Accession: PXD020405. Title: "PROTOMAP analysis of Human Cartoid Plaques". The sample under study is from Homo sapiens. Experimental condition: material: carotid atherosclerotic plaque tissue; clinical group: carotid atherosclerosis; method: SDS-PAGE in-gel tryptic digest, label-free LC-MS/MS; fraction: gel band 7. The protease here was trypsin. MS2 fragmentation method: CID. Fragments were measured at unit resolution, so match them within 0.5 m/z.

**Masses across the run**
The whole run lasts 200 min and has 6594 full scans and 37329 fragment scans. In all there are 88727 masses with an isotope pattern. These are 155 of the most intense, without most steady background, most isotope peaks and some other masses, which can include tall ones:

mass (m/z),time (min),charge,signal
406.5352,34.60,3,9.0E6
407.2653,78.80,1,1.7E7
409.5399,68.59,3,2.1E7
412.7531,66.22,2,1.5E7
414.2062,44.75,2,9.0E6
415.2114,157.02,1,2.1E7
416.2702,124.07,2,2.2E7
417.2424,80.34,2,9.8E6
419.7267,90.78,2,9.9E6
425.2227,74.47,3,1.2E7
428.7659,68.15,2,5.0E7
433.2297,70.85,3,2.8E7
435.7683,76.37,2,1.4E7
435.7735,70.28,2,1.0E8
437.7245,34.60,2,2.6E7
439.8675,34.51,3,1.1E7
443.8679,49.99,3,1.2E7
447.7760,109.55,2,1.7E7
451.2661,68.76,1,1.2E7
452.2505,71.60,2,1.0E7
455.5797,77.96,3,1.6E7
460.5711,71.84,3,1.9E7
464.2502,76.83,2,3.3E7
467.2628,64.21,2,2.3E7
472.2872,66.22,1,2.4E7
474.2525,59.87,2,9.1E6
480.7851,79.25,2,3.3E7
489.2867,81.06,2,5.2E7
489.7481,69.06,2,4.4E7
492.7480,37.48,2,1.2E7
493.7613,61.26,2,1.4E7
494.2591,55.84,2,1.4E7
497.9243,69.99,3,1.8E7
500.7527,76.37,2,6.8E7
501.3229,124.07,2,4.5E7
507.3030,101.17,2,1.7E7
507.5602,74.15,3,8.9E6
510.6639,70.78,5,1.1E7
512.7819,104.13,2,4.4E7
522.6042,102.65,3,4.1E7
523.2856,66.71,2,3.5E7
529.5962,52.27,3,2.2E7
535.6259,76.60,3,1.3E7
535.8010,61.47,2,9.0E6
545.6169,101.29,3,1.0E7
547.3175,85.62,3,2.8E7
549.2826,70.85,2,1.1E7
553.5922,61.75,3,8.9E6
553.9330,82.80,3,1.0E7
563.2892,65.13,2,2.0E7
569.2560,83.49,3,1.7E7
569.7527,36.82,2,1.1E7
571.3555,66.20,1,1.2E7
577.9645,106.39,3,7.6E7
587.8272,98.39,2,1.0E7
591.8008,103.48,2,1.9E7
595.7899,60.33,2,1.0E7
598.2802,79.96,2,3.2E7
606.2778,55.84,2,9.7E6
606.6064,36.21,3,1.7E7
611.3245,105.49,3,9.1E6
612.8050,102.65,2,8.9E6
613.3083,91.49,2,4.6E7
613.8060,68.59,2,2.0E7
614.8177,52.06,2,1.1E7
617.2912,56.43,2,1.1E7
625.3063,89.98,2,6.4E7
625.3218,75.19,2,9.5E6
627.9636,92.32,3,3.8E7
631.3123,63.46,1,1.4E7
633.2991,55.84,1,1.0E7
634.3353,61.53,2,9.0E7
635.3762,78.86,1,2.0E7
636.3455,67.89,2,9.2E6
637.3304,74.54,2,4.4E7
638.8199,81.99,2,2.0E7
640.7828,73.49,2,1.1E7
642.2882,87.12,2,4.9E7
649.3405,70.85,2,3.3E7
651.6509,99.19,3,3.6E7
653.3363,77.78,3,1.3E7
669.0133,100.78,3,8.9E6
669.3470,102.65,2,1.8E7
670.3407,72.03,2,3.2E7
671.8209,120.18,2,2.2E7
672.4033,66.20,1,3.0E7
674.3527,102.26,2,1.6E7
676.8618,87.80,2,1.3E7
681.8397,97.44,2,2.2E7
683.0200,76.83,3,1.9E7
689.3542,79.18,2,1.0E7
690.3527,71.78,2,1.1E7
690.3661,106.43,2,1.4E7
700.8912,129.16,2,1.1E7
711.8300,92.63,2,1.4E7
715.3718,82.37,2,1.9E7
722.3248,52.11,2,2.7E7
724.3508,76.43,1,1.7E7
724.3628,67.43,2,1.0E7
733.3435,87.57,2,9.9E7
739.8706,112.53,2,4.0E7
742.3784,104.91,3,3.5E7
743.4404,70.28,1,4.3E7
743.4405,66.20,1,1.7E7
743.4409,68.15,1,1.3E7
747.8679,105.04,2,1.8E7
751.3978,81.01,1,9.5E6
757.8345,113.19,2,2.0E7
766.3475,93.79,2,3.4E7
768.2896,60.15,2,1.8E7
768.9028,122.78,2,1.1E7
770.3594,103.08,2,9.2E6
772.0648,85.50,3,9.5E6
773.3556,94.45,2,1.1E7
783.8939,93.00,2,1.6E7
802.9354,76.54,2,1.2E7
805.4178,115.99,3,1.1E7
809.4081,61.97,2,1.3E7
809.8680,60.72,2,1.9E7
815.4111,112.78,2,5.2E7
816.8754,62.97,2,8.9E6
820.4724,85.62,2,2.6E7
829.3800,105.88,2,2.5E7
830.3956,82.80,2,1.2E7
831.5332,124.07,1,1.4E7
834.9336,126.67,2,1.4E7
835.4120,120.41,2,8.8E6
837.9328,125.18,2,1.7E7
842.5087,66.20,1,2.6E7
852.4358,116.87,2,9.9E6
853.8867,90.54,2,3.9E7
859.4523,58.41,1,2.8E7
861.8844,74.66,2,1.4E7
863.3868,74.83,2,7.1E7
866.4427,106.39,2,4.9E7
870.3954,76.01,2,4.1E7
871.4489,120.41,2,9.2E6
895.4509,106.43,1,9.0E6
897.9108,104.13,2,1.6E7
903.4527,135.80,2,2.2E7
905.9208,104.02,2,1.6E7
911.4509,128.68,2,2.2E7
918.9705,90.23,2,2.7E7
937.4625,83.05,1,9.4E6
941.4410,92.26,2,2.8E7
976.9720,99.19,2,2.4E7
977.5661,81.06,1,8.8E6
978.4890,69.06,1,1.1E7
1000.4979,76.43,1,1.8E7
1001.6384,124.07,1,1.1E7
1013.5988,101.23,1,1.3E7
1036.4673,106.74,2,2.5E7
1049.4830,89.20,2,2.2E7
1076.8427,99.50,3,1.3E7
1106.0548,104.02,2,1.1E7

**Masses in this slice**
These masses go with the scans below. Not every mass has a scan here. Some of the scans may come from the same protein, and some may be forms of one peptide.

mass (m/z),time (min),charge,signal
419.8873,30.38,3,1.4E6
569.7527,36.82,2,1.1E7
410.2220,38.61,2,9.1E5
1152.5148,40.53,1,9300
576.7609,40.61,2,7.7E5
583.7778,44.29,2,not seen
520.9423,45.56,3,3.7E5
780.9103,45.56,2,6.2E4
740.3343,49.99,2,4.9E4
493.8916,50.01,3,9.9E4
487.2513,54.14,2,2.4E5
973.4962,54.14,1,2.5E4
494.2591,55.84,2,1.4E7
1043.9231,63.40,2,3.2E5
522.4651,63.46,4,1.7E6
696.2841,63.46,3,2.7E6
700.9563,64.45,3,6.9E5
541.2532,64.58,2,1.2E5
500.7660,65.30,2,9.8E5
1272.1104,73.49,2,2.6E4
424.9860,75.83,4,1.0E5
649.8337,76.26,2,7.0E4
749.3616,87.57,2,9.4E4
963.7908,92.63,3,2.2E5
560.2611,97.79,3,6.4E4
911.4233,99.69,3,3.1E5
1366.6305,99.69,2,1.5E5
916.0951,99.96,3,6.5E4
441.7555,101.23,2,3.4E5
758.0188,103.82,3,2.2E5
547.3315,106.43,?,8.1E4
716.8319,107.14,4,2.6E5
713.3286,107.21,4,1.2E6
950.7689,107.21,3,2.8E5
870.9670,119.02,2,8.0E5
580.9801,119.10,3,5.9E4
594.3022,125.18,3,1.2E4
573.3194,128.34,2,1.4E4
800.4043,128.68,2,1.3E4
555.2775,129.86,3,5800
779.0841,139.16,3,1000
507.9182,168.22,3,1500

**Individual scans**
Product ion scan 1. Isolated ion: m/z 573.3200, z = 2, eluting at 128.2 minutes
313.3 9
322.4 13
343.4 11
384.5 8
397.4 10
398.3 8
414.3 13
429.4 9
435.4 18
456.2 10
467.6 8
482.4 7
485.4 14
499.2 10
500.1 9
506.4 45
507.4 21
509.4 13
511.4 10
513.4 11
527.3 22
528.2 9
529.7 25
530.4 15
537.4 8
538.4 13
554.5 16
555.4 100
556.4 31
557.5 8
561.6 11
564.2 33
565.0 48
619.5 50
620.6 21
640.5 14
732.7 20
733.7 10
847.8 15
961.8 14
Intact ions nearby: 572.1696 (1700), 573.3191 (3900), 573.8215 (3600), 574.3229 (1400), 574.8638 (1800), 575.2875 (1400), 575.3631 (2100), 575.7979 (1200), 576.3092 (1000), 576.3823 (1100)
Fragment assignments: 322.4 is y(2) +FR | 435.4 is y(3) +L | 506.4 is y(4) +A | 619.5 is y(5) +L | 732.7 is y(6) +L | 847.8 is y(7) +D | 961.8 is y(8) +N | 414.3 is b(4) | 527.3 is b(5) +L | 640.5 is b(6) +L | 397.4 is b(4)-NH3 | 509.4 is b(5)-H2O | 564.2 is precursor-H2O++ | 528.2 is b(5) M+1 | 620.6 is y(5) M+1 | 733.7 is y(6) M+1
What it could be:
1. SPNDLLALFR | 0.99
From: Peroxidasin homolog (PXDN, Q92626)

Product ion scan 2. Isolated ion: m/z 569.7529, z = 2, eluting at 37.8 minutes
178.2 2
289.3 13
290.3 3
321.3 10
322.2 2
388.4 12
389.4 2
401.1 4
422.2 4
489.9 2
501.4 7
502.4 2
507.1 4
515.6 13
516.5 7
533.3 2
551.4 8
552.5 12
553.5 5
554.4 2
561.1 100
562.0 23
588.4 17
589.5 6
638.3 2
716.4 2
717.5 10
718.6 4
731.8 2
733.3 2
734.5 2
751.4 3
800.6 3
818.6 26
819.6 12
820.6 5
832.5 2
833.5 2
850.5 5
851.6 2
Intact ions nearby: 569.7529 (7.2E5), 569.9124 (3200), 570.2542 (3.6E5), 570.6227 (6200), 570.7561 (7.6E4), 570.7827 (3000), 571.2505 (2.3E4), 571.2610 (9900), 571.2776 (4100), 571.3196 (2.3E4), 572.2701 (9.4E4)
Fragment assignments: 289.3 is y(2) +NR | 388.4 is y(3) +V | 501.4 is y(4) +L | 588.4 is y(5) +S | 717.5 is y(6) +E | 818.6 is y(7) +T | 321.3 is b(2) +C(+57.02)C(+57.02) | 422.2 is b(3) +T | 551.4 is b(4) +E | 638.3 is b(5) +S | 751.4 is b(6) +L | 850.5 is b(7) +V | 800.6 is y(7)-H2O | 533.3 is b(4)-H2O | 733.3 is b(6)-H2O | 832.5 is b(7)-H2O | 561.1 is precursor-H2O++ | 389.4 is y(3) M+1 | 502.4 is y(4) M+1 | 589.5 is y(5) M+1 | 718.6 is y(6) M+1 | 819.6 is y(7) M+1 | 851.6 is b(7) M+1
What it could be:
1. C(+57.02)C(+57.02)TESLVNR | 0.99
From: Albumin (ALB, P02768)

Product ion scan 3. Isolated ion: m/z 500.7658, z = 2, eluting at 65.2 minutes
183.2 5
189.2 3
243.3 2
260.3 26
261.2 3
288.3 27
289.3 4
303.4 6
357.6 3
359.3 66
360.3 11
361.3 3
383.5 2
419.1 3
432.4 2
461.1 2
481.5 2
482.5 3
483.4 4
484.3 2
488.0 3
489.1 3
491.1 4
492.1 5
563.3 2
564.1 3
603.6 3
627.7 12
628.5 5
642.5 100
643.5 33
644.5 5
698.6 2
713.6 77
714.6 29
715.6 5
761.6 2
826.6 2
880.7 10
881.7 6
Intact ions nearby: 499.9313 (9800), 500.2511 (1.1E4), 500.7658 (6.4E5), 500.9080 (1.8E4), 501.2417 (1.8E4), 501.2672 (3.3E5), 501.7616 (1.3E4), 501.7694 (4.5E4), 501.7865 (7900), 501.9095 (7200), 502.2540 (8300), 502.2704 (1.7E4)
Fragment assignments: 303.4 is y(3) +GAR | 432.4 is y(4) +E | 642.5 is y(6) +PL | 713.6 is y(7) +A | 288.3 is b(2) +C(+71.04)L | 359.3 is b(3) +A | 698.6 is b(6) +PLE | 260.3 is a(2) | 492.1 is precursor-H2O++ | 360.3 is b(3) M+1 | 643.5 is y(6) M+1 | 714.6 is y(7) M+1
What it could be:
1. C(+71.04)LAPLEGAR | 0.55
2. something unlisted | 0.45
From: Alpha-1B-glycoprotein (A1BG, P04217), if the peptide is right

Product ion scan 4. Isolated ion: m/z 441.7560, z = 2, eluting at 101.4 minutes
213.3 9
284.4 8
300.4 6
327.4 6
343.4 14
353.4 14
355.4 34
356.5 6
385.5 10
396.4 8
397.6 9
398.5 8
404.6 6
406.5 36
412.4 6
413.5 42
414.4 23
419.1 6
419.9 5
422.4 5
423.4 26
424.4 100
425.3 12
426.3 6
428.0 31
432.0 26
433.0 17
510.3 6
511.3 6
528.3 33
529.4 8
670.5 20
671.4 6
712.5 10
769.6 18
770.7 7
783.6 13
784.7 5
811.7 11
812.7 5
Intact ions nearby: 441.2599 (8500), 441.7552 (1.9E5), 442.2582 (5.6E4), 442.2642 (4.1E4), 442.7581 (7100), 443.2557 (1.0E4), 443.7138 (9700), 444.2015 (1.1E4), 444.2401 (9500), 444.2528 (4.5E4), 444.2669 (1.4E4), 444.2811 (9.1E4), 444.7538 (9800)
Fragment assignments: 355.4 is y(3) +AHK | 300.4 is y(5)++ +TE(+14.02) | 712.5 is y(6) +L | 769.6 is y(7) +G | 385.5 is b(4) | 528.3 is b(5) +E(+14.02) | 510.3 is b(5)-H2O | 356.5 is y(3) M+1 | 529.4 is b(5) M+1 | 770.7 is y(7) M+1
What it could be:
1. LGLTE(+14.02)AHK | 0.80
2. something unlisted | 0.20
From: Phostensin (PPP1R18, Q6NYC8), if the peptide is right

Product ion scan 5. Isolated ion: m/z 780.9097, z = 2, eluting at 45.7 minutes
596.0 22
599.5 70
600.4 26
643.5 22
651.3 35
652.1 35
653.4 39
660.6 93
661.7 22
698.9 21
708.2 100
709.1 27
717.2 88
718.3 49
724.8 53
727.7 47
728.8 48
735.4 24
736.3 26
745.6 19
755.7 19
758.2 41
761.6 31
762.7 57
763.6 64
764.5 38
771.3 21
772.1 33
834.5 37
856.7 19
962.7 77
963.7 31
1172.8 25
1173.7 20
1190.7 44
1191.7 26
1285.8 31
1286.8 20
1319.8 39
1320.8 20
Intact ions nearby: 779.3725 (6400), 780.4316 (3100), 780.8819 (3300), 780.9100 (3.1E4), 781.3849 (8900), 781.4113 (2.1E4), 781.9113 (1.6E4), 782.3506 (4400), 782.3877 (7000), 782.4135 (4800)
Fragment assignments: 599.5 is y(5) | 727.7 is y(6) +K | 856.7 is y(7) +E | 1190.7 is y(9) +C(+57.02)C(+71.04) | 596.0 is y(9)++ | 1319.8 is y(10) +E | 660.6 is y(10)++ | 724.8 is y(11)++ +K | 834.5 is b(6) | 962.7 is b(7) +K | 1172.8 is b(9) +PL | 1285.8 is b(10) +L | 643.5 is b(10)++ | 708.2 is b(11)++ +E | 772.1 is precursor-H2O++ | 600.4 is y(5) M+1 | 963.7 is b(7) M+1 | 1173.7 is b(9) M+1 | 1191.7 is y(9) M+1 | 1286.8 is b(10) M+1 | 1320.8 is y(10) M+1
What it could be:
1. LKEC(+57.02)C(+71.04)EKPLLEK | 0.90
From: Albumin (ALB, P02768)

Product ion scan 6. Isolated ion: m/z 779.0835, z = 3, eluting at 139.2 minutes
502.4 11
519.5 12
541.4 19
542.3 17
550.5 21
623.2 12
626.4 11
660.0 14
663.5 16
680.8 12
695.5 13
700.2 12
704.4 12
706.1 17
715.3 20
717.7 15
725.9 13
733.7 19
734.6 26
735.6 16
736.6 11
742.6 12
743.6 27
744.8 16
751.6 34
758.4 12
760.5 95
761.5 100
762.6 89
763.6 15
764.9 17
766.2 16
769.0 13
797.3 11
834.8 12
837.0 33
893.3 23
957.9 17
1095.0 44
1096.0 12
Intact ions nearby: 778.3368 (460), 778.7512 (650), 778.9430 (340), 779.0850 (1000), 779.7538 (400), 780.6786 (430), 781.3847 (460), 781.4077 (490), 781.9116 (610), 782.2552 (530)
Fragment assignments: 550.5 is y(4) | 663.5 is y(5) +L | 717.7 is y(13)++ | 626.4 is b(6) | 695.5 is b(13)++ | 751.6 is b(14)++ +L | 837.0 is b(16)++ +AV | 957.9 is b(18)++ +LQ | 1095.0 is b(20)++ +QF | 660.0 is y(12)++ or b(12)++
What it could be:
1. AIEALKEFN(+0.98)EDGALAVLQQFK | 0.65
2. AIEALKEFNEDGALAVLQQFK isolated at M+1 | 0.10
3. something unlisted | 0.25
Deamidation and a 13C precursor both add about 1 Da.
From: Heterogeneous nuclear ribonucleoprotein Q (SYNCRIP, O60506), if the peptide is right

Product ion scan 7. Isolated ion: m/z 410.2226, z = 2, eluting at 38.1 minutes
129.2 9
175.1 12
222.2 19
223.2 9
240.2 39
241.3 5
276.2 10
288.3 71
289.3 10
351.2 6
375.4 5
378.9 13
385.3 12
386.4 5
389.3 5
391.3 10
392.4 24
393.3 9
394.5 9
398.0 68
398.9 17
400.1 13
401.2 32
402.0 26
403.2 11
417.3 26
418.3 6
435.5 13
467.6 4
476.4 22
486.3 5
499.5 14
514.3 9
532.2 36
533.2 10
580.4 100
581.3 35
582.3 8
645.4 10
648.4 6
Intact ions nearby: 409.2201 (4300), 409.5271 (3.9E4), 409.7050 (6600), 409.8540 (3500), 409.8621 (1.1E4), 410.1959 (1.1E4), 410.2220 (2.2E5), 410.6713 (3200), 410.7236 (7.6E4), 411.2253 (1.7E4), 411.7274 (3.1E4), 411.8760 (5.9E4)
Fragment assignments: 175.1 is y(1) +R | 288.3 is y(2) +I | 645.4 is b(6) | 514.3 is b(5)-H2O | 532.2 is b(5) or y(4)
What it could be:
1. EGTLMIR | 0.45
2. SSLM(+15.99)PLR | 0.15
3. something unlisted | 0.40
The fragments do not clearly separate these candidates.
From: TRAF2 and NCK-interacting protein kinase (TNIK, Q9UKE5), if the peptide is right

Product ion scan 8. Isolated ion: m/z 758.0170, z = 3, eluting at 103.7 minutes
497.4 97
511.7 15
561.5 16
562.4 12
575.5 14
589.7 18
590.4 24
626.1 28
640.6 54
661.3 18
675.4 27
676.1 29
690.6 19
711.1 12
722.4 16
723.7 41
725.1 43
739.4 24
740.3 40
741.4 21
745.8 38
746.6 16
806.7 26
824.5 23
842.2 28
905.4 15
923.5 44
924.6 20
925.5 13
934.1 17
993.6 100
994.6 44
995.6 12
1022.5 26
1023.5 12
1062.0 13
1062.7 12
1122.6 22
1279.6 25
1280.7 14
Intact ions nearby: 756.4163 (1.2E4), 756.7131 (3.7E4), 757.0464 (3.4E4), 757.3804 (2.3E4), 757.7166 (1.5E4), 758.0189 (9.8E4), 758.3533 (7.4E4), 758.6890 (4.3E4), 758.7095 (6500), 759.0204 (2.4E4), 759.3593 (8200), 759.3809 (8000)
Fragment assignments: -
What it could be: unassigned

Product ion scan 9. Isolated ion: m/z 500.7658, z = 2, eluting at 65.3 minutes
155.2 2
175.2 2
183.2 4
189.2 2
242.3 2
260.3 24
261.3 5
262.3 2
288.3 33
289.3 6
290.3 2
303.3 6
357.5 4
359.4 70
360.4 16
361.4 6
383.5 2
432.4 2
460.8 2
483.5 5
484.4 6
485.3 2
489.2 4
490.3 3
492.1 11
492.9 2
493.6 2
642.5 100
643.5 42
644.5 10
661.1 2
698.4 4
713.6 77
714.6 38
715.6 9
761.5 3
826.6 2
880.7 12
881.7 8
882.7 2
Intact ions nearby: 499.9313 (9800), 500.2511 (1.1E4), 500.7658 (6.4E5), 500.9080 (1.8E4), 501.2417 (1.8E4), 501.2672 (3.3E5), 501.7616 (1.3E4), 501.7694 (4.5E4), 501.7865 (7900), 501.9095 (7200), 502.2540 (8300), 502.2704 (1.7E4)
Fragment assignments: 175.2 is y(1) +R | 303.3 is y(3) +GA | 432.4 is y(4) +E | 642.5 is y(6) +PL | 713.6 is y(7) +A | 357.5 is y(7)++ | 288.3 is b(2) +C(+71.04)L | 359.4 is b(3) +A | 698.4 is b(6) +PLE | 260.3 is a(2) | 492.1 is precursor-H2O++ | 360.4 is b(3) M+1 | 643.5 is y(6) M+1 | 714.6 is y(7) M+1
What it could be:
1. C(+71.04)LAPLEGAR | 0.50
2. something unlisted | 0.50
From: Alpha-1B-glycoprotein (A1BG, P04217), if the peptide is right

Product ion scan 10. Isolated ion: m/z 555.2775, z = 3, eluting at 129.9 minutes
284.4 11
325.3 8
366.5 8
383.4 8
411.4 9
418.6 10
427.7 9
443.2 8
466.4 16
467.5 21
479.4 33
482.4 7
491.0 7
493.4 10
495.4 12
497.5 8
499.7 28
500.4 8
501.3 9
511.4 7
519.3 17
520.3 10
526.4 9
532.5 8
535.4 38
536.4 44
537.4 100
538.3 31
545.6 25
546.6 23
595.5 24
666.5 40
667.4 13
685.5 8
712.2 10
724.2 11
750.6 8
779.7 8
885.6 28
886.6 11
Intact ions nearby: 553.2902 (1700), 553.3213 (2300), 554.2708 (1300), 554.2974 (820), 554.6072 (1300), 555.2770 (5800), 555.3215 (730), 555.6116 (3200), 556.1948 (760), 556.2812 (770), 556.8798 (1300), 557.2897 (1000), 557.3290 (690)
Fragment assignments: 466.4 is y(4) | 595.5 is y(5) +E | 666.5 is y(6) +A | 779.7 is y(7) +L | 501.3 is b(4) | 685.5 is b(6) +LA | 885.6 is b(8) +AE | 443.2 is b(8)++ | 535.4 is b(10)++ +LA | 724.2 is b(13)++ +EFT | 750.6 is b(14)-H2O++ | 886.6 is b(8) M+1
What it could be:
1. N(+0.98)QEQLAAELAEFTAK | 0.55
2. NQ(+0.98)EQLAAELAEFTAK | 0.15
3. NQEQ(+0.98)LAAELAEFTAK | 0.15
4. something unlisted | 0.15
The fragments leave the site open.
From: Radixin (RDX, P35241)

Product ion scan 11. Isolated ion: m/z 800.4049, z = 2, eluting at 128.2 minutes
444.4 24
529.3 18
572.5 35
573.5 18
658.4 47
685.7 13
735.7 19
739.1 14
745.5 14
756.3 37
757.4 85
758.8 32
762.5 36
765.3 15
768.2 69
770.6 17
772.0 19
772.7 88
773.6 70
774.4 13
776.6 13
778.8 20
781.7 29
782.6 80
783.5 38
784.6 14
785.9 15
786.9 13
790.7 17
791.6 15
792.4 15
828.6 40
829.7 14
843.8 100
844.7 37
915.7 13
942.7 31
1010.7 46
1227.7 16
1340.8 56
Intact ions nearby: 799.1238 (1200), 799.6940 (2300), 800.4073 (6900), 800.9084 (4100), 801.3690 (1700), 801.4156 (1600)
Fragment assignments: 444.4 is y(4) | 572.5 is y(5) +Q | 685.7 is y(6) +L | 772.7 is y(7) +S | 843.8 is y(8) +A | 942.7 is y(9) +V | 529.3 is b(4) | 658.4 is b(5) +E | 757.4 is b(6) +V | 828.6 is b(7) +A | 915.7 is b(8) +S | 1227.7 is b(11) +LQA | 1340.8 is b(12) +I | 1010.7 is b(9)-H2O | 573.5 is y(5) M+1 | 829.7 is b(7) M+1 | 844.7 is y(8) M+1
What it could be:
1. (-17.03)-QC(+57.02)QEEVASLQAILK | 0.99
From: Rab GTPase-binding effector protein 2 (RABEP2, Q9H5N1)

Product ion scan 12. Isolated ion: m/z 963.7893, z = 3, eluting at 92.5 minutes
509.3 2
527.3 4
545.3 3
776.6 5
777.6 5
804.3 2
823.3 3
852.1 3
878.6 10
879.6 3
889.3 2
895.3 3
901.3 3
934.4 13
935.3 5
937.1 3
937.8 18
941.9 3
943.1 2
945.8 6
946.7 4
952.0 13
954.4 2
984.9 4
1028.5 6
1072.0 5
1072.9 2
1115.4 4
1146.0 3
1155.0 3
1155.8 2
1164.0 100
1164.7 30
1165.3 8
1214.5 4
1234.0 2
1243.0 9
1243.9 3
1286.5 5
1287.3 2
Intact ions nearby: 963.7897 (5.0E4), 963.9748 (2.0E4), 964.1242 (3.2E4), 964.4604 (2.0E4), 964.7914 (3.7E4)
Fragment assignments: 934.4 is y(16)++ | 984.9 is y(17)++ +T | 1028.5 is y(18)++ +S | 1072.0 is y(19)++ +S | 1243.0 is y(23)++ | 1286.5 is y(24)++ +S | 545.3 is b(6)-H2O | 1164.0 is y(21)++ or b(23)++
What it could be:
1. TSESGTPSSSTPQEN(+0.98)TISGYSLLTC(+57.02)KR | 0.55
2. TSESGTPSSSTPQ(+0.98)ENTISGYSLLTC(+57.02)KR | 0.25
3. something unlisted | 0.20
The fragments leave the site open.
From: Plasma kallikrein (KLKB1, P03952), if the peptide is right

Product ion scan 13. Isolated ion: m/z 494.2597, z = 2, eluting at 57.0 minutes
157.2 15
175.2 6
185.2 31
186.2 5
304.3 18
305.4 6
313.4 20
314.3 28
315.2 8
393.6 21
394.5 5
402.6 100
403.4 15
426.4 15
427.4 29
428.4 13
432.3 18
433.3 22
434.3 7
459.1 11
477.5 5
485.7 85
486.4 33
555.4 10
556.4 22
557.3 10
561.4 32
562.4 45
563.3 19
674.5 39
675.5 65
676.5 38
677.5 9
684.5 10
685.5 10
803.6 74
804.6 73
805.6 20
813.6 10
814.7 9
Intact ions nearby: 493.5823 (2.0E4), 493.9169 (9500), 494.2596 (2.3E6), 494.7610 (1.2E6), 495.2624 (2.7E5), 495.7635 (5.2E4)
Fragment assignments: -
What it could be: not identified

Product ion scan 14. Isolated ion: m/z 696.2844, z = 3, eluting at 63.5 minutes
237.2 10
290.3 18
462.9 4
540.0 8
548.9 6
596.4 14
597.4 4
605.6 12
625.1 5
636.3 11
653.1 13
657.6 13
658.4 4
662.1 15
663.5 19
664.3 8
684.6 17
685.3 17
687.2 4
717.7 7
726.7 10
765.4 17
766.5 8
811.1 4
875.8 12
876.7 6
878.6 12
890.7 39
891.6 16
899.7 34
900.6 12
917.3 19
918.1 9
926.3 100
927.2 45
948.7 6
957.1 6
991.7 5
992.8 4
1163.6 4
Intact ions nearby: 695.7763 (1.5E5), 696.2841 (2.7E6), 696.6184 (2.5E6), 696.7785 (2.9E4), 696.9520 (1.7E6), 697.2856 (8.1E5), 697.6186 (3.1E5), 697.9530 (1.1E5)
Fragment assignments: 290.3 is y(2) +DR | 636.3 is y(5) +C(+57.02)AD | 765.4 is y(6) +E | 878.6 is y(7) +L | 991.7 is y(8) +L | 1163.6 is y(10) +GD | 811.1 is y(13)++ +C(+57.02)C(+57.02)H | 875.8 is y(14)++ +E | 926.3 is y(15)++ +T | 663.5 is y(16)+++ +H | 237.2 is b(2) +VH | 462.9 is b(7)++ | 548.9 is b(9)++ +GD | 605.6 is b(10)++ +L | 662.1 is b(11)++ +L | 726.7 is b(12)++ +E | 899.7 is b(15)++ +C(+57.02)AD | 957.1 is b(16)++ +D | 540.0 is b(9)-H2O++ | 596.4 is b(10)-H2O++ | 653.1 is b(11)-H2O++ | 717.7 is b(12)-H2O++ | 890.7 is b(15)-H2O++ | 766.5 is y(6) M+1 | 992.8 is y(8) M+1
What it could be:
1. VHTEC(+57.02)C(+57.02)HGDLLEC(+57.02)ADDR | 0.99
From: Albumin (ALB, P02768)

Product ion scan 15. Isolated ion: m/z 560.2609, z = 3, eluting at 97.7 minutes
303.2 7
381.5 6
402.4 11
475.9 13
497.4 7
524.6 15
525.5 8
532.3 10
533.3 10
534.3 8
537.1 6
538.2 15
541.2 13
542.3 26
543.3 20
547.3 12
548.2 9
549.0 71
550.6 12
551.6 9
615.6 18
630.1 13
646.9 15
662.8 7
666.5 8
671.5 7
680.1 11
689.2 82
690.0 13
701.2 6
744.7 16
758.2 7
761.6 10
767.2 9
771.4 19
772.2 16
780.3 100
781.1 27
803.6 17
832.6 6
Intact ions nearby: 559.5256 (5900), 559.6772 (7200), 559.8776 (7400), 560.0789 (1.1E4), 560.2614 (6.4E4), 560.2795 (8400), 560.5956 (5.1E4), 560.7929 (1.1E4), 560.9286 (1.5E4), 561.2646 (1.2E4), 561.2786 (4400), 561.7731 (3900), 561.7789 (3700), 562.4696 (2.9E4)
Fragment assignments: 532.3 is y(4) | 761.6 is y(6) +TQ | 381.5 is y(6)++ | 832.6 is y(7) +A | 542.3 is y(9)++ +SY | 689.2 is y(11)++ +FF | 303.2 is b(2) +C(+71.04)Q | 767.2 is b(12)++ | 615.6 is y(10)++ or b(10)-H2O++
What it could be:
1. C(+71.04)QFFSYATQTFHK | 0.70
2. something unlisted | 0.30
From: Plasma kallikrein (KLKB1, P03952), if the peptide is right

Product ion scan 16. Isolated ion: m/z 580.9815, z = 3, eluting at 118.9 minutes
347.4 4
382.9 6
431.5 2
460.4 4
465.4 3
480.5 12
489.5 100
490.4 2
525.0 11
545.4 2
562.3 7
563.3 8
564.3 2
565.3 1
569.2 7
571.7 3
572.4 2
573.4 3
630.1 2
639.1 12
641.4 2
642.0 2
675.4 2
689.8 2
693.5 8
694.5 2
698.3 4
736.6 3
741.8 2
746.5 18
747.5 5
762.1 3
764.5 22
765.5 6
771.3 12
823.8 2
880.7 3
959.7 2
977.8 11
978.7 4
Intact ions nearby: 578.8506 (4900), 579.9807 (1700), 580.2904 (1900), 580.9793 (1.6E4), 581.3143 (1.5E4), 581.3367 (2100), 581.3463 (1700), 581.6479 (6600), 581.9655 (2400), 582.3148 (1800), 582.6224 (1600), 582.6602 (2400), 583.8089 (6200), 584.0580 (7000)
Fragment assignments: 347.4 is y(3) +SIK | 460.4 is y(4) +I | 573.4 is y(5) +L | 736.6 is y(6) +Y | 880.7 is y(8) +GS | 977.8 is y(9) +P | 489.5 is y(9)++ | 525.0 is y(10)++ +A | 639.1 is y(12)++ +PM | 771.3 is y(14)++ +YT | 465.4 is b(4) | 562.3 is b(5) +P | 693.5 is b(6) +M | 764.5 is b(7) +A | 480.5 is y(9)-H2O++ | 762.1 is y(14)-H2O++ | 746.5 is b(7)-H2O | 694.5 is b(6) M+1 | 747.5 is b(7)-H2O M+1 | 765.5 is b(7) M+1 | 978.7 is y(9) M+1
What it could be:
1. VTYTPMAPGSYLISIK | 0.99
From: Filamin-A (FLNA, P21333)

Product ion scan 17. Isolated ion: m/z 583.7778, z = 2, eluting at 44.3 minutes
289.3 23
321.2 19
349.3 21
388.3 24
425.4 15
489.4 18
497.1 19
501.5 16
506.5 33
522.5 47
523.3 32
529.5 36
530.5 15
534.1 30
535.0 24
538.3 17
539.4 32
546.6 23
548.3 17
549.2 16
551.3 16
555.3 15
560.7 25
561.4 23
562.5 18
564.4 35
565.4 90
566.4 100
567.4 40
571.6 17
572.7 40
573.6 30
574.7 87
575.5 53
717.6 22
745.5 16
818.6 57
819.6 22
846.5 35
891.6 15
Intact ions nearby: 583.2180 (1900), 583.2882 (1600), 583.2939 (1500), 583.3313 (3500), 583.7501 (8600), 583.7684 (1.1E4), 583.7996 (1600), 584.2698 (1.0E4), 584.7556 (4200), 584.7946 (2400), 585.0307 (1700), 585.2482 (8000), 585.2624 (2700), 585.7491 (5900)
Fragment assignments: -
What it could be: unknown

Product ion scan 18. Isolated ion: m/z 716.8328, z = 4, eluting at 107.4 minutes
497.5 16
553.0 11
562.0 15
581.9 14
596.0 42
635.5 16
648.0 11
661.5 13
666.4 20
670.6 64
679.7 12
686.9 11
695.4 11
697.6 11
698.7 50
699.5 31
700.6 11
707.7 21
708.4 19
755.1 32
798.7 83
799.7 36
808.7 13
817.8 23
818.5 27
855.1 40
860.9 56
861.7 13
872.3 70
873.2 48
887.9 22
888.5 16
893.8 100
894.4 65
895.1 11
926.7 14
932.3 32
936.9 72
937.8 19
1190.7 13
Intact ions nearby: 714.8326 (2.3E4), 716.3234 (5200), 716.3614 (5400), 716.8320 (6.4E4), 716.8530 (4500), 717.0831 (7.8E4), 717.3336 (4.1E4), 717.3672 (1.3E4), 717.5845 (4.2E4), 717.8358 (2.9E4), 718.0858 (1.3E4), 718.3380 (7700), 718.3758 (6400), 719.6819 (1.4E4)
Fragment assignments: 648.0 is y(10)++ | 755.1 is y(12)++ +IT | 798.7 is y(13)++ +S | 872.3 is y(14)++ +F | 581.9 is y(14)+++ | 936.9 is y(15)++ +E | 1190.7 is y(20)++ | 817.8 is y(21)+++ +A | 893.8 is y(23)+++ +VQ | 497.5 is b(10)++ | 562.0 is b(11)++ +E | 635.5 is b(12)++ +F
What it could be:
1. ADVQAHGEGQEFSITC(+71.04)LVDEEEMKK | 0.55
2. something unlisted | 0.45
From: Inter-alpha-trypsin inhibitor heavy chain H1 (ITIH1, P19827), if the peptide is right

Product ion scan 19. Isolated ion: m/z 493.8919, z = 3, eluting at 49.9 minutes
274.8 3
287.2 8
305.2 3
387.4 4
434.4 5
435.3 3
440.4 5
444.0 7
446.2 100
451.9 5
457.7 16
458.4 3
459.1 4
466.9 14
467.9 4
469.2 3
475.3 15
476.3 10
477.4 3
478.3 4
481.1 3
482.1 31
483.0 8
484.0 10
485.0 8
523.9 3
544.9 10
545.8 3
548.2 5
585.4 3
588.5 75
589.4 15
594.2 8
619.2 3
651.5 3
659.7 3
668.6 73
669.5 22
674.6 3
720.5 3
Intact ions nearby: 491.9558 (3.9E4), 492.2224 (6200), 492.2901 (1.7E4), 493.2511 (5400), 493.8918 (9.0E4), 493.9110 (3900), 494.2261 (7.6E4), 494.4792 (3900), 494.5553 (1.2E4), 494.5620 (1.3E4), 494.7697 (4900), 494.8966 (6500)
Fragment assignments: 594.2 is y(4) | 466.9 is y(7)++ +PQL | 544.9 is y(8)++ +R | 588.5 is y(9)++ +S | 668.6 is y(10)++ +C(+57.02) | 446.2 is y(10)+++ | 475.3 is y(11)+++ +S | 305.2 is b(3) +GSC(+57.02) | 548.2 is b(5) +SR
What it could be:
1. GSC(+57.02)SRPQLC(+57.02)VC(+57.02)R | 0.99
From: Latent-transforming growth factor beta-binding protein 2 (LTBP2, Q14767)

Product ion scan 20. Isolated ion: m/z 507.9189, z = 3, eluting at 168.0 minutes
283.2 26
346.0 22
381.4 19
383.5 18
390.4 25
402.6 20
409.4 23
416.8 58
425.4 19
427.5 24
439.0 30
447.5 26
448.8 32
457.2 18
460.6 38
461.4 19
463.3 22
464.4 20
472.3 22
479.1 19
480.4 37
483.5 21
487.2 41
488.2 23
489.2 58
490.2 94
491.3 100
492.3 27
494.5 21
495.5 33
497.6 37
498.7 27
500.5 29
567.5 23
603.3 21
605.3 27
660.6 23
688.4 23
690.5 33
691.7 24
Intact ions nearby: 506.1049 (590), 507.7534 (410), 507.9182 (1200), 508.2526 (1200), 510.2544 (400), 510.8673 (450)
Fragment assignments: -
What it could be: unknown

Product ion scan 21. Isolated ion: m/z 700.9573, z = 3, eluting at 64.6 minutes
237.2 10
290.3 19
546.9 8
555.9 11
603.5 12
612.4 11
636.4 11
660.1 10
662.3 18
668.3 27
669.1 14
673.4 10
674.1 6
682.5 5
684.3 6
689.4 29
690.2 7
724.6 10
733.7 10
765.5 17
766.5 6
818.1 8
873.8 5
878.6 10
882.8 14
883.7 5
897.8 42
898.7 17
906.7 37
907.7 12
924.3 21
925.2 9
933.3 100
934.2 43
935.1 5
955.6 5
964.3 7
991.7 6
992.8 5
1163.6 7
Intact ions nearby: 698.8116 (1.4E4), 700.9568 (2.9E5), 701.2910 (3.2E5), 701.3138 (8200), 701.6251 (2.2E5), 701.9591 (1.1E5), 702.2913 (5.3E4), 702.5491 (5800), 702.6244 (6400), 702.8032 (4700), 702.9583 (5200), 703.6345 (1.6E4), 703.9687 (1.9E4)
Compared with scan 14, the neutral mass is about 14.02 Da heavier. Recurring here: that scan's b(2), y(2), y(5), y(6), y(7), y(8) and y(10). Moved by the same mass, divided by the ion's charge: that scan's b(9)++ to 555.9, b(10)++ to 612.4, b(12)++ to 733.7, b(15)++ to 906.7, b(16)++ to 964.3.
Fragment assignments: 290.3 is y(2) +DR | 636.4 is y(5) +C(+57.02)AD | 765.5 is y(6) +E | 878.6 is y(7) +L | 991.7 is y(8) +L | 1163.6 is y(10) +GD | 818.1 is y(13)++ +C(+57.02)C(+71.04)H | 882.8 is y(14)++ +E | 933.3 is y(15)++ +T | 668.3 is y(16)+++ +H | 237.2 is b(2) +VH | 555.9 is b(9)++ | 612.4 is b(10)++ +L | 733.7 is b(12)++ +LE | 906.7 is b(15)++ +C(+57.02)AD | 964.3 is b(16)++ +D | 924.3 is y(15)-H2O++ | 546.9 is b(9)-H2O++ | 603.5 is b(10)-H2O++ | 660.1 is b(11)-H2O++ | 724.6 is b(12)-H2O++ | 897.8 is b(15)-H2O++ | 766.5 is y(6) M+1 | 992.8 is y(8) M+1
What it could be:
1. VHTEC(+57.02)C(+71.04)HGDLLEC(+57.02)ADDR | 0.70
2. something unlisted | 0.30
From: Albumin (ALB, P02768), if the peptide is right

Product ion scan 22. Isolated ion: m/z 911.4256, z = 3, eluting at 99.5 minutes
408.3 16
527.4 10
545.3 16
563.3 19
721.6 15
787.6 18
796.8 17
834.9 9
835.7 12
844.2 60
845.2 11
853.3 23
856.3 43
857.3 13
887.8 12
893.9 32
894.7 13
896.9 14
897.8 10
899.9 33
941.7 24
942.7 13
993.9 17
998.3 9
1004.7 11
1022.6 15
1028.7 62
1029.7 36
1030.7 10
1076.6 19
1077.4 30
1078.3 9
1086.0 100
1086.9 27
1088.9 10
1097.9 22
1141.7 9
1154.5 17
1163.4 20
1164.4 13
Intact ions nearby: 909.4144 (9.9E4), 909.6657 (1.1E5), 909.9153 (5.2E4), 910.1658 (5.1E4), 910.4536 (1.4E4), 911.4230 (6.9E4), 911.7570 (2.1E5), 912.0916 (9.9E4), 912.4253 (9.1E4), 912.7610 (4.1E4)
Fragment assignments: 408.3 is y(3) +TC(+57.02)K | 721.6 is y(6) +SLL | 941.7 is y(8) +GY | 1028.7 is y(9) +S | 1141.7 is y(10) +I | 856.3 is y(15)++ | 993.9 is y(18)++ +SST | 1086.0 is y(20)++ +PS | 563.3 is b(6) | 1022.6 is b(11) | 796.8 is b(16)++ | 853.3 is b(17)++ +I | 896.9 is b(18)++ +S | 1163.4 is b(23)++ | 1076.6 is y(20)-H2O++ | 545.3 is b(6)-H2O | 1004.7 is b(11)-H2O | 787.6 is b(16)-H2O++ | 844.2 is b(17)-H2O++ | 887.8 is b(18)-H2O++ | 942.7 is y(8) M+1 | 1029.7 is y(9) M+1
What it could be:
1. TSESGTPSSSTPQENTISGYSLLTC(+57.02)K | 0.90
From: Plasma kallikrein (KLKB1, P03952)

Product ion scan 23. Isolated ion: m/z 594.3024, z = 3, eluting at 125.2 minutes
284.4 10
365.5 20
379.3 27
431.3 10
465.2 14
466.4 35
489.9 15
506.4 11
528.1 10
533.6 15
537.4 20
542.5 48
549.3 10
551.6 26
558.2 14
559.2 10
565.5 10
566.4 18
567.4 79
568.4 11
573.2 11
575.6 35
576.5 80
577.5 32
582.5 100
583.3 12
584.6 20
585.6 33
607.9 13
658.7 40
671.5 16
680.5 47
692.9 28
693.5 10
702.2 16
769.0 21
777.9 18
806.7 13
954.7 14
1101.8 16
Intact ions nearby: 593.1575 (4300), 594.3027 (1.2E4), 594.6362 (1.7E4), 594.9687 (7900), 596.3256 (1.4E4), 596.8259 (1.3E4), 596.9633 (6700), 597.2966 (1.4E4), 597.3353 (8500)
Fragment assignments: 379.3 is y(3) +GM(+15.99)R | 466.4 is y(4) +S | 567.4 is y(5) +T | 284.4 is y(5)++ | 680.5 is y(6) +I | 465.2 is y(8)++ +TF | 506.4 is b(4) | 954.7 is b(8) | 1101.8 is b(9) +F | 551.6 is b(9)++ | 607.9 is b(10)++ +I | 658.7 is b(11)++ +T | 702.2 is b(12)++ +S | 549.3 is y(5)-H2O | 542.5 is b(9)-H2O++ | 568.4 is y(5) M+1
What it could be:
1. KVYDFLSTFITSGM(+15.99)R | 0.99
From: Phospholipid transfer protein (PLTP, P55058)

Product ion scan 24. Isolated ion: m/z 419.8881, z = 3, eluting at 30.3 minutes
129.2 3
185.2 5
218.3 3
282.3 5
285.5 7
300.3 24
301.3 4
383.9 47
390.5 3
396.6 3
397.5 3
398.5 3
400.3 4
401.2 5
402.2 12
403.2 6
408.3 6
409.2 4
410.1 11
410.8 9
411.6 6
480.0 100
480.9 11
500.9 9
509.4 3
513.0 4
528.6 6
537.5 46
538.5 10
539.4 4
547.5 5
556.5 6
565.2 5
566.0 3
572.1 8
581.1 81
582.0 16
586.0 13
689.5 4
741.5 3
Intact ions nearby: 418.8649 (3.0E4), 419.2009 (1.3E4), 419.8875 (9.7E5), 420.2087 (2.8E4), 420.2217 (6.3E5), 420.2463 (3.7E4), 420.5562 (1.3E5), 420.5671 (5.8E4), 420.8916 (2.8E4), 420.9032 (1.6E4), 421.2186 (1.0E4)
Fragment assignments: 689.5 is y(7) | 480.0 is y(9)++ +LR | 537.5 is y(10)++ +D | 581.1 is y(11)++ +S | 185.2 is b(2) +PS | 300.3 is b(3) +D | 513.0 is b(10)++ | 556.5 is b(11)++ +S | 129.2 is y(1)-H2O | 402.2 is y(4)-H2O | 410.8 is b(8)-H2O++
What it could be:
1. PSDLRPGDVSSK | 0.75
2. something unlisted | 0.25
From: Caldesmon (CALD1, Q05682), if the peptide is right

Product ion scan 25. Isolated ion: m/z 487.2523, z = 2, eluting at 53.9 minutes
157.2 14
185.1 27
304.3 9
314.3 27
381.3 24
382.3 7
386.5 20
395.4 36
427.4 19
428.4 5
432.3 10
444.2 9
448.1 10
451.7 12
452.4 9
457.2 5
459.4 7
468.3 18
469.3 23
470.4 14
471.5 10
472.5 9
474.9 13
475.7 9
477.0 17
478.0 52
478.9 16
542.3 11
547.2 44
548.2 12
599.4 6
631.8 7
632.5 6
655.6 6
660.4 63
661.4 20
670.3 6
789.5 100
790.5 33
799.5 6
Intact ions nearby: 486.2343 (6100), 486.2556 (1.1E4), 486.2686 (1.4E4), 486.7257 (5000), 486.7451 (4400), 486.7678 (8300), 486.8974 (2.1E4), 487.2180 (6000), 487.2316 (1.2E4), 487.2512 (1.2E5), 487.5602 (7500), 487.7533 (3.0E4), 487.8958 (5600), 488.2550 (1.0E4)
Fragment assignments: 304.3 is y(2) +ER | 432.3 is y(3) +Q | 547.2 is y(4) +D | 660.4 is y(5) +L | 789.5 is y(6) +E | 395.4 is y(6)++ | 185.1 is b(2) +AL | 314.3 is b(3) +E | 427.4 is b(4) +L | 542.3 is b(5) +D | 670.3 is b(6) +Q | 799.5 is b(7) +E | 386.5 is y(6)-H2O++ | 157.2 is y(1)-H2O or a(2) | 478.0 is precursor-H2O++ | 428.4 is b(4) M+1 | 548.2 is y(4) M+1 | 661.4 is y(5) M+1 | 790.5 is y(6) M+1
What it could be:
1. ALELDQER | 0.99
From: Radixin (RDX, P35241)

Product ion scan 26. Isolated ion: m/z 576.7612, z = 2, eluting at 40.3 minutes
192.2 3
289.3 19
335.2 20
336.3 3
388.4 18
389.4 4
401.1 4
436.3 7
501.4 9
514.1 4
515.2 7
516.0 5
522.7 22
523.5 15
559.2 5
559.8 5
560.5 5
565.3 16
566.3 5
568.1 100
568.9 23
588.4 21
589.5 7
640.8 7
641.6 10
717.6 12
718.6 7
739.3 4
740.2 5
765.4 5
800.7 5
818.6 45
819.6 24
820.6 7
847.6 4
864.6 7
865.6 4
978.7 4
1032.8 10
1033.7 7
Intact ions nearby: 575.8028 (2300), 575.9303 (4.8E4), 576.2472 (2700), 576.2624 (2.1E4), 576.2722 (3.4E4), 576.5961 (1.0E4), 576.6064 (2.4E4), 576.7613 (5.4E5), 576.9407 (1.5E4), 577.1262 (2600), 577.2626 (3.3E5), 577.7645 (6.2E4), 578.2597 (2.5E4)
Relative to scan 2, the neutral mass is about 14.02 Da heavier. Recurring here: that scan's y(2), y(3), y(4), y(5), y(6) and y(7). Moved by the same mass: scan 2's b(2) to 335.2, b(3) to 436.3, b(4) to 565.3, b(6) to 765.4, b(7) to 864.6.
Fragment assignments: 289.3 is y(2) +NR | 388.4 is y(3) +V | 501.4 is y(4) +L | 588.4 is y(5) +S | 717.6 is y(6) +E | 818.6 is y(7) +T | 335.2 is b(2) +C(+71.04)C(+57.02) | 436.3 is b(3) +T | 565.3 is b(4) +E | 765.4 is b(6) +SL | 864.6 is b(7) +V | 800.7 is y(7)-H2O | 568.1 is precursor-H2O++ | 389.4 is y(3) M+1 | 566.3 is b(4) M+1 | 589.5 is y(5) M+1 | 819.6 is y(7) M+1 | 865.6 is b(7) M+1
What it could be:
1. C(+71.04)C(+57.02)TESLVNR | 0.90
From: Albumin (ALB, P02768)

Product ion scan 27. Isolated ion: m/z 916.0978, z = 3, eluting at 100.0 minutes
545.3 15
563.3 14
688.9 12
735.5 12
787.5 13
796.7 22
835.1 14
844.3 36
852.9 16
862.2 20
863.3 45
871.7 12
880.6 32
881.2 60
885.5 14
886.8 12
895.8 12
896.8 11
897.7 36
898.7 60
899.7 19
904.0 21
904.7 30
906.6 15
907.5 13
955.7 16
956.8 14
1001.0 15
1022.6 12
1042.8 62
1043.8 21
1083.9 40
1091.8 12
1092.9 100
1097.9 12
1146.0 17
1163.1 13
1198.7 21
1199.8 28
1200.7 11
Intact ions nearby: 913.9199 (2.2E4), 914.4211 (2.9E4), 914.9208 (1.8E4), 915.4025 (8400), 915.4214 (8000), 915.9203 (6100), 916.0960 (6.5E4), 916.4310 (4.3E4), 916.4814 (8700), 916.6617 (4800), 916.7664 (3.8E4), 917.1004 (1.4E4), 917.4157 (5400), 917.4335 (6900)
Fragment assignments: 735.5 is y(6) | 898.7 is y(7) +Y | 955.7 is y(8) +G | 1042.8 is y(9) +S | 863.3 is y(15)++ | 1001.0 is y(18)++ +SST | 1092.9 is y(20)++ +PS | 563.3 is b(6) | 1022.6 is b(11) | 688.9 is b(14)++ +PQE | 796.7 is b(16)++ +NT | 852.9 is b(17)++ +I | 545.3 is b(6)-H2O | 787.5 is b(16)-H2O++ | 844.3 is b(17)-H2O++ | 899.7 is y(7) M+1 | 1043.8 is y(9) M+1
What it could be:
1. TSESGTPSSSTPQENTISGYSLLTC(+71.04)K | 0.35
2. something unlisted | 0.65
From: Plasma kallikrein (KLKB1, P03952), if the peptide is right

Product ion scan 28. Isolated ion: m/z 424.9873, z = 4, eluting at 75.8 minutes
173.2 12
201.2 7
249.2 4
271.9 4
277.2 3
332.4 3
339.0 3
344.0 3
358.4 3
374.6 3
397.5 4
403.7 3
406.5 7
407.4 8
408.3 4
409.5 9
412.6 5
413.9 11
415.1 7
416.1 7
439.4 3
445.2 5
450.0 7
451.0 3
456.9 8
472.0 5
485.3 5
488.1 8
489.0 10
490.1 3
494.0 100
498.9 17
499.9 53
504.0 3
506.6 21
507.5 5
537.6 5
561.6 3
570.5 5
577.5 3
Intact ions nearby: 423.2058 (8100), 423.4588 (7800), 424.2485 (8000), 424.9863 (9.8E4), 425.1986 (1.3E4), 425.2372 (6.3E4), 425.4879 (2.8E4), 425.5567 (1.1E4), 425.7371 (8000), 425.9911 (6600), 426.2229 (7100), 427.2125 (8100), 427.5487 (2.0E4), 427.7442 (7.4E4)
Fragment assignments: 506.6 is y(9)++ or b(10)++
What it could be:
1. EPVFVGGVPESLLTPR | 0.60
2. something unlisted | 0.40
From: Laminin subunit alpha-4 (LAMA4, Q16363), if the peptide is right

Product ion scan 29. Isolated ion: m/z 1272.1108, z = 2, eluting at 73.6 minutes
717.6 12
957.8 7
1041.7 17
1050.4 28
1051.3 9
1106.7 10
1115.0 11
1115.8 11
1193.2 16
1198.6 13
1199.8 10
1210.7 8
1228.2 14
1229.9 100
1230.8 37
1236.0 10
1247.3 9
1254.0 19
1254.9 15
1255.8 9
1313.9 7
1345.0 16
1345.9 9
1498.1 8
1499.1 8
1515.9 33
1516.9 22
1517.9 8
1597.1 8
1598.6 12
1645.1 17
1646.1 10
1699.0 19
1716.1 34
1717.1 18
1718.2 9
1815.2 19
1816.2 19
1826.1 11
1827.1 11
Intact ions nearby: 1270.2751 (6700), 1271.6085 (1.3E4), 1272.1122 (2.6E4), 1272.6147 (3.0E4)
Fragment assignments: 717.6 is y(7) | 1115.8 is y(12) | 1229.9 is y(14) +GG | 1345.0 is y(15) +D | 1515.9 is y(17) +GN | 1645.1 is y(18) +E | 1716.1 is y(19) +A | 1815.2 is y(20) +V | 957.8 is y(21)++ +V | 1050.4 is y(23)++ +GQ | 1115.0 is y(24)++ +E | 1313.9 is b(14) | 1826.1 is b(21) | 1498.1 is y(17)-H2O | 1699.0 is y(19)-NH3 | 1230.8 is y(14) M+1 | 1345.9 is y(15) M+1 | 1499.1 is y(17)-H2O M+1 | 1516.9 is y(17) M+1 | 1646.1 is y(18) M+1 | 1717.1 is y(19) M+1 | 1816.2 is y(20) M+1 | 1827.1 is b(21) M+1
What it could be:
1. ASGVEGQVVAEGNDGGGGAGRPSLGSEK isolated at M+1 | 0.75
2. ASGVEGQVVAEGN(+0.98)DGGGGAGRPSLGSEK | 0.10
Deamidation and a 13C precursor both add about 1 Da.
From: Coiled-coil domain-containing protein 80 (CCDC80, Q76M96)

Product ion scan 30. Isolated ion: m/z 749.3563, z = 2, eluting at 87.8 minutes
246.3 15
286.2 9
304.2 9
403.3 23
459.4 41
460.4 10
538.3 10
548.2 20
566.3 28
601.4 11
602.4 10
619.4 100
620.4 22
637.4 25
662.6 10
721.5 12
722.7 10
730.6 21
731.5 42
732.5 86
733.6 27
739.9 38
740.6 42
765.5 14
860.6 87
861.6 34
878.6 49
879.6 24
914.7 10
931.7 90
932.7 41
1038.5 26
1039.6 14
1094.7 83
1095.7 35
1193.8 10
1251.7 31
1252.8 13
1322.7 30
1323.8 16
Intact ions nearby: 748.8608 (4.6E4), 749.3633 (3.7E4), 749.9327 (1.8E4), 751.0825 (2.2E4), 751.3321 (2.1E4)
Fragment assignments: 246.3 is y(2) +AR | 459.4 is y(4) +NV | 619.4 is y(5) +C(+57.02) | 732.5 is y(6) +L | 860.6 is y(7) +Q | 931.7 is y(8) +A | 1094.7 is y(9) +Y | 1193.8 is y(10) +V | 1322.7 is y(11) +E | 304.2 is b(3) +SSE | 403.3 is b(4) +V | 566.3 is b(5) +Y | 637.4 is b(6) +A | 765.5 is b(7) +Q | 878.6 is b(8) +L | 1038.5 is b(9) +C(+57.02) | 1251.7 is b(11) +NV | 601.4 is y(5)-H2O | 914.7 is y(8)-NH3 | 286.2 is b(3)-H2O | 538.3 is a(5) | 548.2 is y(9)++ or b(5)-H2O | 739.9 is precursor-H2O++ | 460.4 is y(4) M+1 | 620.4 is y(5) M+1 | 733.6 is y(6) M+1 | 861.6 is y(7) M+1 | 879.6 is b(8) M+1 | 932.7 is y(8) M+1 | 1039.6 is b(9) M+1 | 1095.7 is y(9) M+1 | 1252.8 is b(11) M+1 | 1323.8 is y(11) M+1
What it could be:
1. SSEVYAQLC(+57.02)NVAR isolated at M+1 | 0.55
2. SSEVYAQ(+0.98)LC(+57.02)NVAR | 0.20
3. SSEVYAQLC(+57.02)N(+0.98)VAR | 0.15
From: Latent-transforming growth factor beta-binding protein 2 (LTBP2, Q14767)

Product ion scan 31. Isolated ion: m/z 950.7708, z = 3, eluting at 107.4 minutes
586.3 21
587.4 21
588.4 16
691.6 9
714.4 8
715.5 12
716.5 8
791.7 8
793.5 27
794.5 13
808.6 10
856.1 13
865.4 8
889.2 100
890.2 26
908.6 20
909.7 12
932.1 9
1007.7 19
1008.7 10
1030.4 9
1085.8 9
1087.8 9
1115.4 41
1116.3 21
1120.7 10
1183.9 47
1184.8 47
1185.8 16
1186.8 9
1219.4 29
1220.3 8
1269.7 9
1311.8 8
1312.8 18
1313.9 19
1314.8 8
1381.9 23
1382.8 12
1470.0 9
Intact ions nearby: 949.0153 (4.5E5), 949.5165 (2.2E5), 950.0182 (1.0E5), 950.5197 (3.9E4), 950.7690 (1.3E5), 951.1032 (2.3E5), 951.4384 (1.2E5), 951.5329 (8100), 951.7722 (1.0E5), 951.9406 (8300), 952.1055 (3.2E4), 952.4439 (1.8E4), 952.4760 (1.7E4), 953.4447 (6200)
Fragment assignments: 793.5 is y(6) | 908.6 is y(7) +D | 1007.7 is y(8) +V | 1120.7 is y(9) +L | 1381.9 is y(11) +TC(+57.02) | 691.6 is y(11)++ | 791.7 is y(13)++ +SI | 1115.4 is y(19)++ | 1183.9 is y(20)++ +H | 1219.4 is y(21)++ +A | 889.2 is y(23)+++ +VQ | 808.6 is b(8) | 1269.7 is b(12) | 1470.0 is b(14) +SI | 856.1 is y(14)-H2O++ or y(22)+++ | 794.5 is y(6) M+1 | 909.7 is y(7) M+1 | 1008.7 is y(8) M+1 | 1382.8 is y(11) M+1
What it could be:
1. ADVQAHGEGQEFSITC(+57.02)LVDEEEMKK | 0.90
From: Inter-alpha-trypsin inhibitor heavy chain H1 (ITIH1, P19827)

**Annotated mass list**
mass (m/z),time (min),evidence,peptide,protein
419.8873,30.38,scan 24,PSDLRPGDVSSK (uncertain),"CALD1, if the peptide is right"
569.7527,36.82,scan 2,C(+57.02)C(+57.02)TESLVNR,ALB
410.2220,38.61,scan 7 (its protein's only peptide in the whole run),EGTLMIR (only a guess),"TNIK, if the peptide is right (rests on one peptide)"
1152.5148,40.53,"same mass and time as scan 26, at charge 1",C(+71.04)C(+57.02)TESLVNR,ALB
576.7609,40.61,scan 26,C(+71.04)C(+57.02)TESLVNR,ALB
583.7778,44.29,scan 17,unlabelled,-
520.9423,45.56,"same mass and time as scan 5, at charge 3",LKEC(+57.02)C(+71.04)EKPLLEK,ALB
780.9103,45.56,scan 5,LKEC(+57.02)C(+71.04)EKPLLEK,ALB
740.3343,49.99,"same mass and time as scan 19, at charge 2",GSC(+57.02)SRPQLC(+57.02)VC(+57.02)R,LTBP2
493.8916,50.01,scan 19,GSC(+57.02)SRPQLC(+57.02)VC(+57.02)R,LTBP2
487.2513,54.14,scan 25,ALELDQER,RDX
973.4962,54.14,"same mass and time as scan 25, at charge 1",ALELDQER,RDX
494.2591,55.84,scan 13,unlabelled,-
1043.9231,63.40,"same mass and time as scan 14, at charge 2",VHTEC(+57.02)C(+57.02)HGDLLEC(+57.02)ADDR,ALB
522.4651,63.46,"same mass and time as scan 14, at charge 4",VHTEC(+57.02)C(+57.02)HGDLLEC(+57.02)ADDR,ALB
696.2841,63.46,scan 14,VHTEC(+57.02)C(+57.02)HGDLLEC(+57.02)ADDR,ALB
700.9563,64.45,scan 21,VHTEC(+57.02)C(+71.04)HGDLLEC(+57.02)ADDR (uncertain),"ALB, if the peptide is right"
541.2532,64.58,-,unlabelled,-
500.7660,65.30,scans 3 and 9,C(+71.04)LAPLEGAR (uncertain),"A1BG, if the peptide is right"
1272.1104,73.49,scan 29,ASGVEGQVVAEGNDGGGGAGRPSLGSEK isolated at M+1 (uncertain),CCDC80
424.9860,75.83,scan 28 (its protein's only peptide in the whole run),EPVFVGGVPESLLTPR (uncertain),"LAMA4, if the peptide is right (rests on one peptide)"
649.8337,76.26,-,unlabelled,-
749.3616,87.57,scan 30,SSEVYAQLC(+57.02)NVAR isolated at M+1 (modification uncertain),LTBP2
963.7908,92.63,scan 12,TSESGTPSSSTPQEN(+0.98)TISGYSLLTC(+57.02)KR (uncertain),"KLKB1, if the peptide is right"
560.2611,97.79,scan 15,C(+71.04)QFFSYATQTFHK (uncertain),"KLKB1, if the peptide is right"
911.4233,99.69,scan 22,TSESGTPSSSTPQENTISGYSLLTC(+57.02)K,KLKB1
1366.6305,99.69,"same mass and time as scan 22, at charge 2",TSESGTPSSSTPQENTISGYSLLTC(+57.02)K,KLKB1
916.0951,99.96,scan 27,TSESGTPSSSTPQENTISGYSLLTC(+71.04)K (only a guess),"KLKB1, if the peptide is right"
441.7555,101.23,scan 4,LGLTE(+14.02)AHK (uncertain),"PPP1R18, if the peptide is right"
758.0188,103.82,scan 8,unlabelled,-
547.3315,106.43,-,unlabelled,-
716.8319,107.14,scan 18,ADVQAHGEGQEFSITC(+71.04)LVDEEEMKK (uncertain),"ITIH1, if the peptide is right"
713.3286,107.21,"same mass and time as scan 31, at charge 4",ADVQAHGEGQEFSITC(+57.02)LVDEEEMKK,ITIH1
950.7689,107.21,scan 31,ADVQAHGEGQEFSITC(+57.02)LVDEEEMKK,ITIH1
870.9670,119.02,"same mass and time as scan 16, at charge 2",VTYTPMAPGSYLISIK,FLNA
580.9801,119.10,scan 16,VTYTPMAPGSYLISIK,FLNA
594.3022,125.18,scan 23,KVYDFLSTFITSGM(+15.99)R,PLTP
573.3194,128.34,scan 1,SPNDLLALFR,PXDN
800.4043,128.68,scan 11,(-17.03)-QC(+57.02)QEEVASLQAILK,RABEP2
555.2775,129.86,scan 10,N(+0.98)QEQLAAELAEFTAK (site uncertain),RDX
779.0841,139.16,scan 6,AIEALKEFN(+0.98)EDGALAVLQQFK (uncertain),"SYNCRIP, if the peptide is right"
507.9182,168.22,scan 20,unlabelled,-

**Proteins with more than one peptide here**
- Scans 2, 5, 14 and 26: 3 peptides of Albumin (ALB, P02768). These scans cover residues 265-281, 299-310 and 500-508 of its 609 residues. Scan 21 may belong here too.
- Scans 10 and 25: 2 peptides of Radixin (RDX, P35241). These scans cover residues 372-379 and 413-427 of its 583 residues.
- Scans 19 and 30: 2 peptides of Latent-transforming growth factor beta-binding protein 2 (LTBP2, Q14767). These scans cover residues 199-210 and 1628-1640 of its 1821 residues.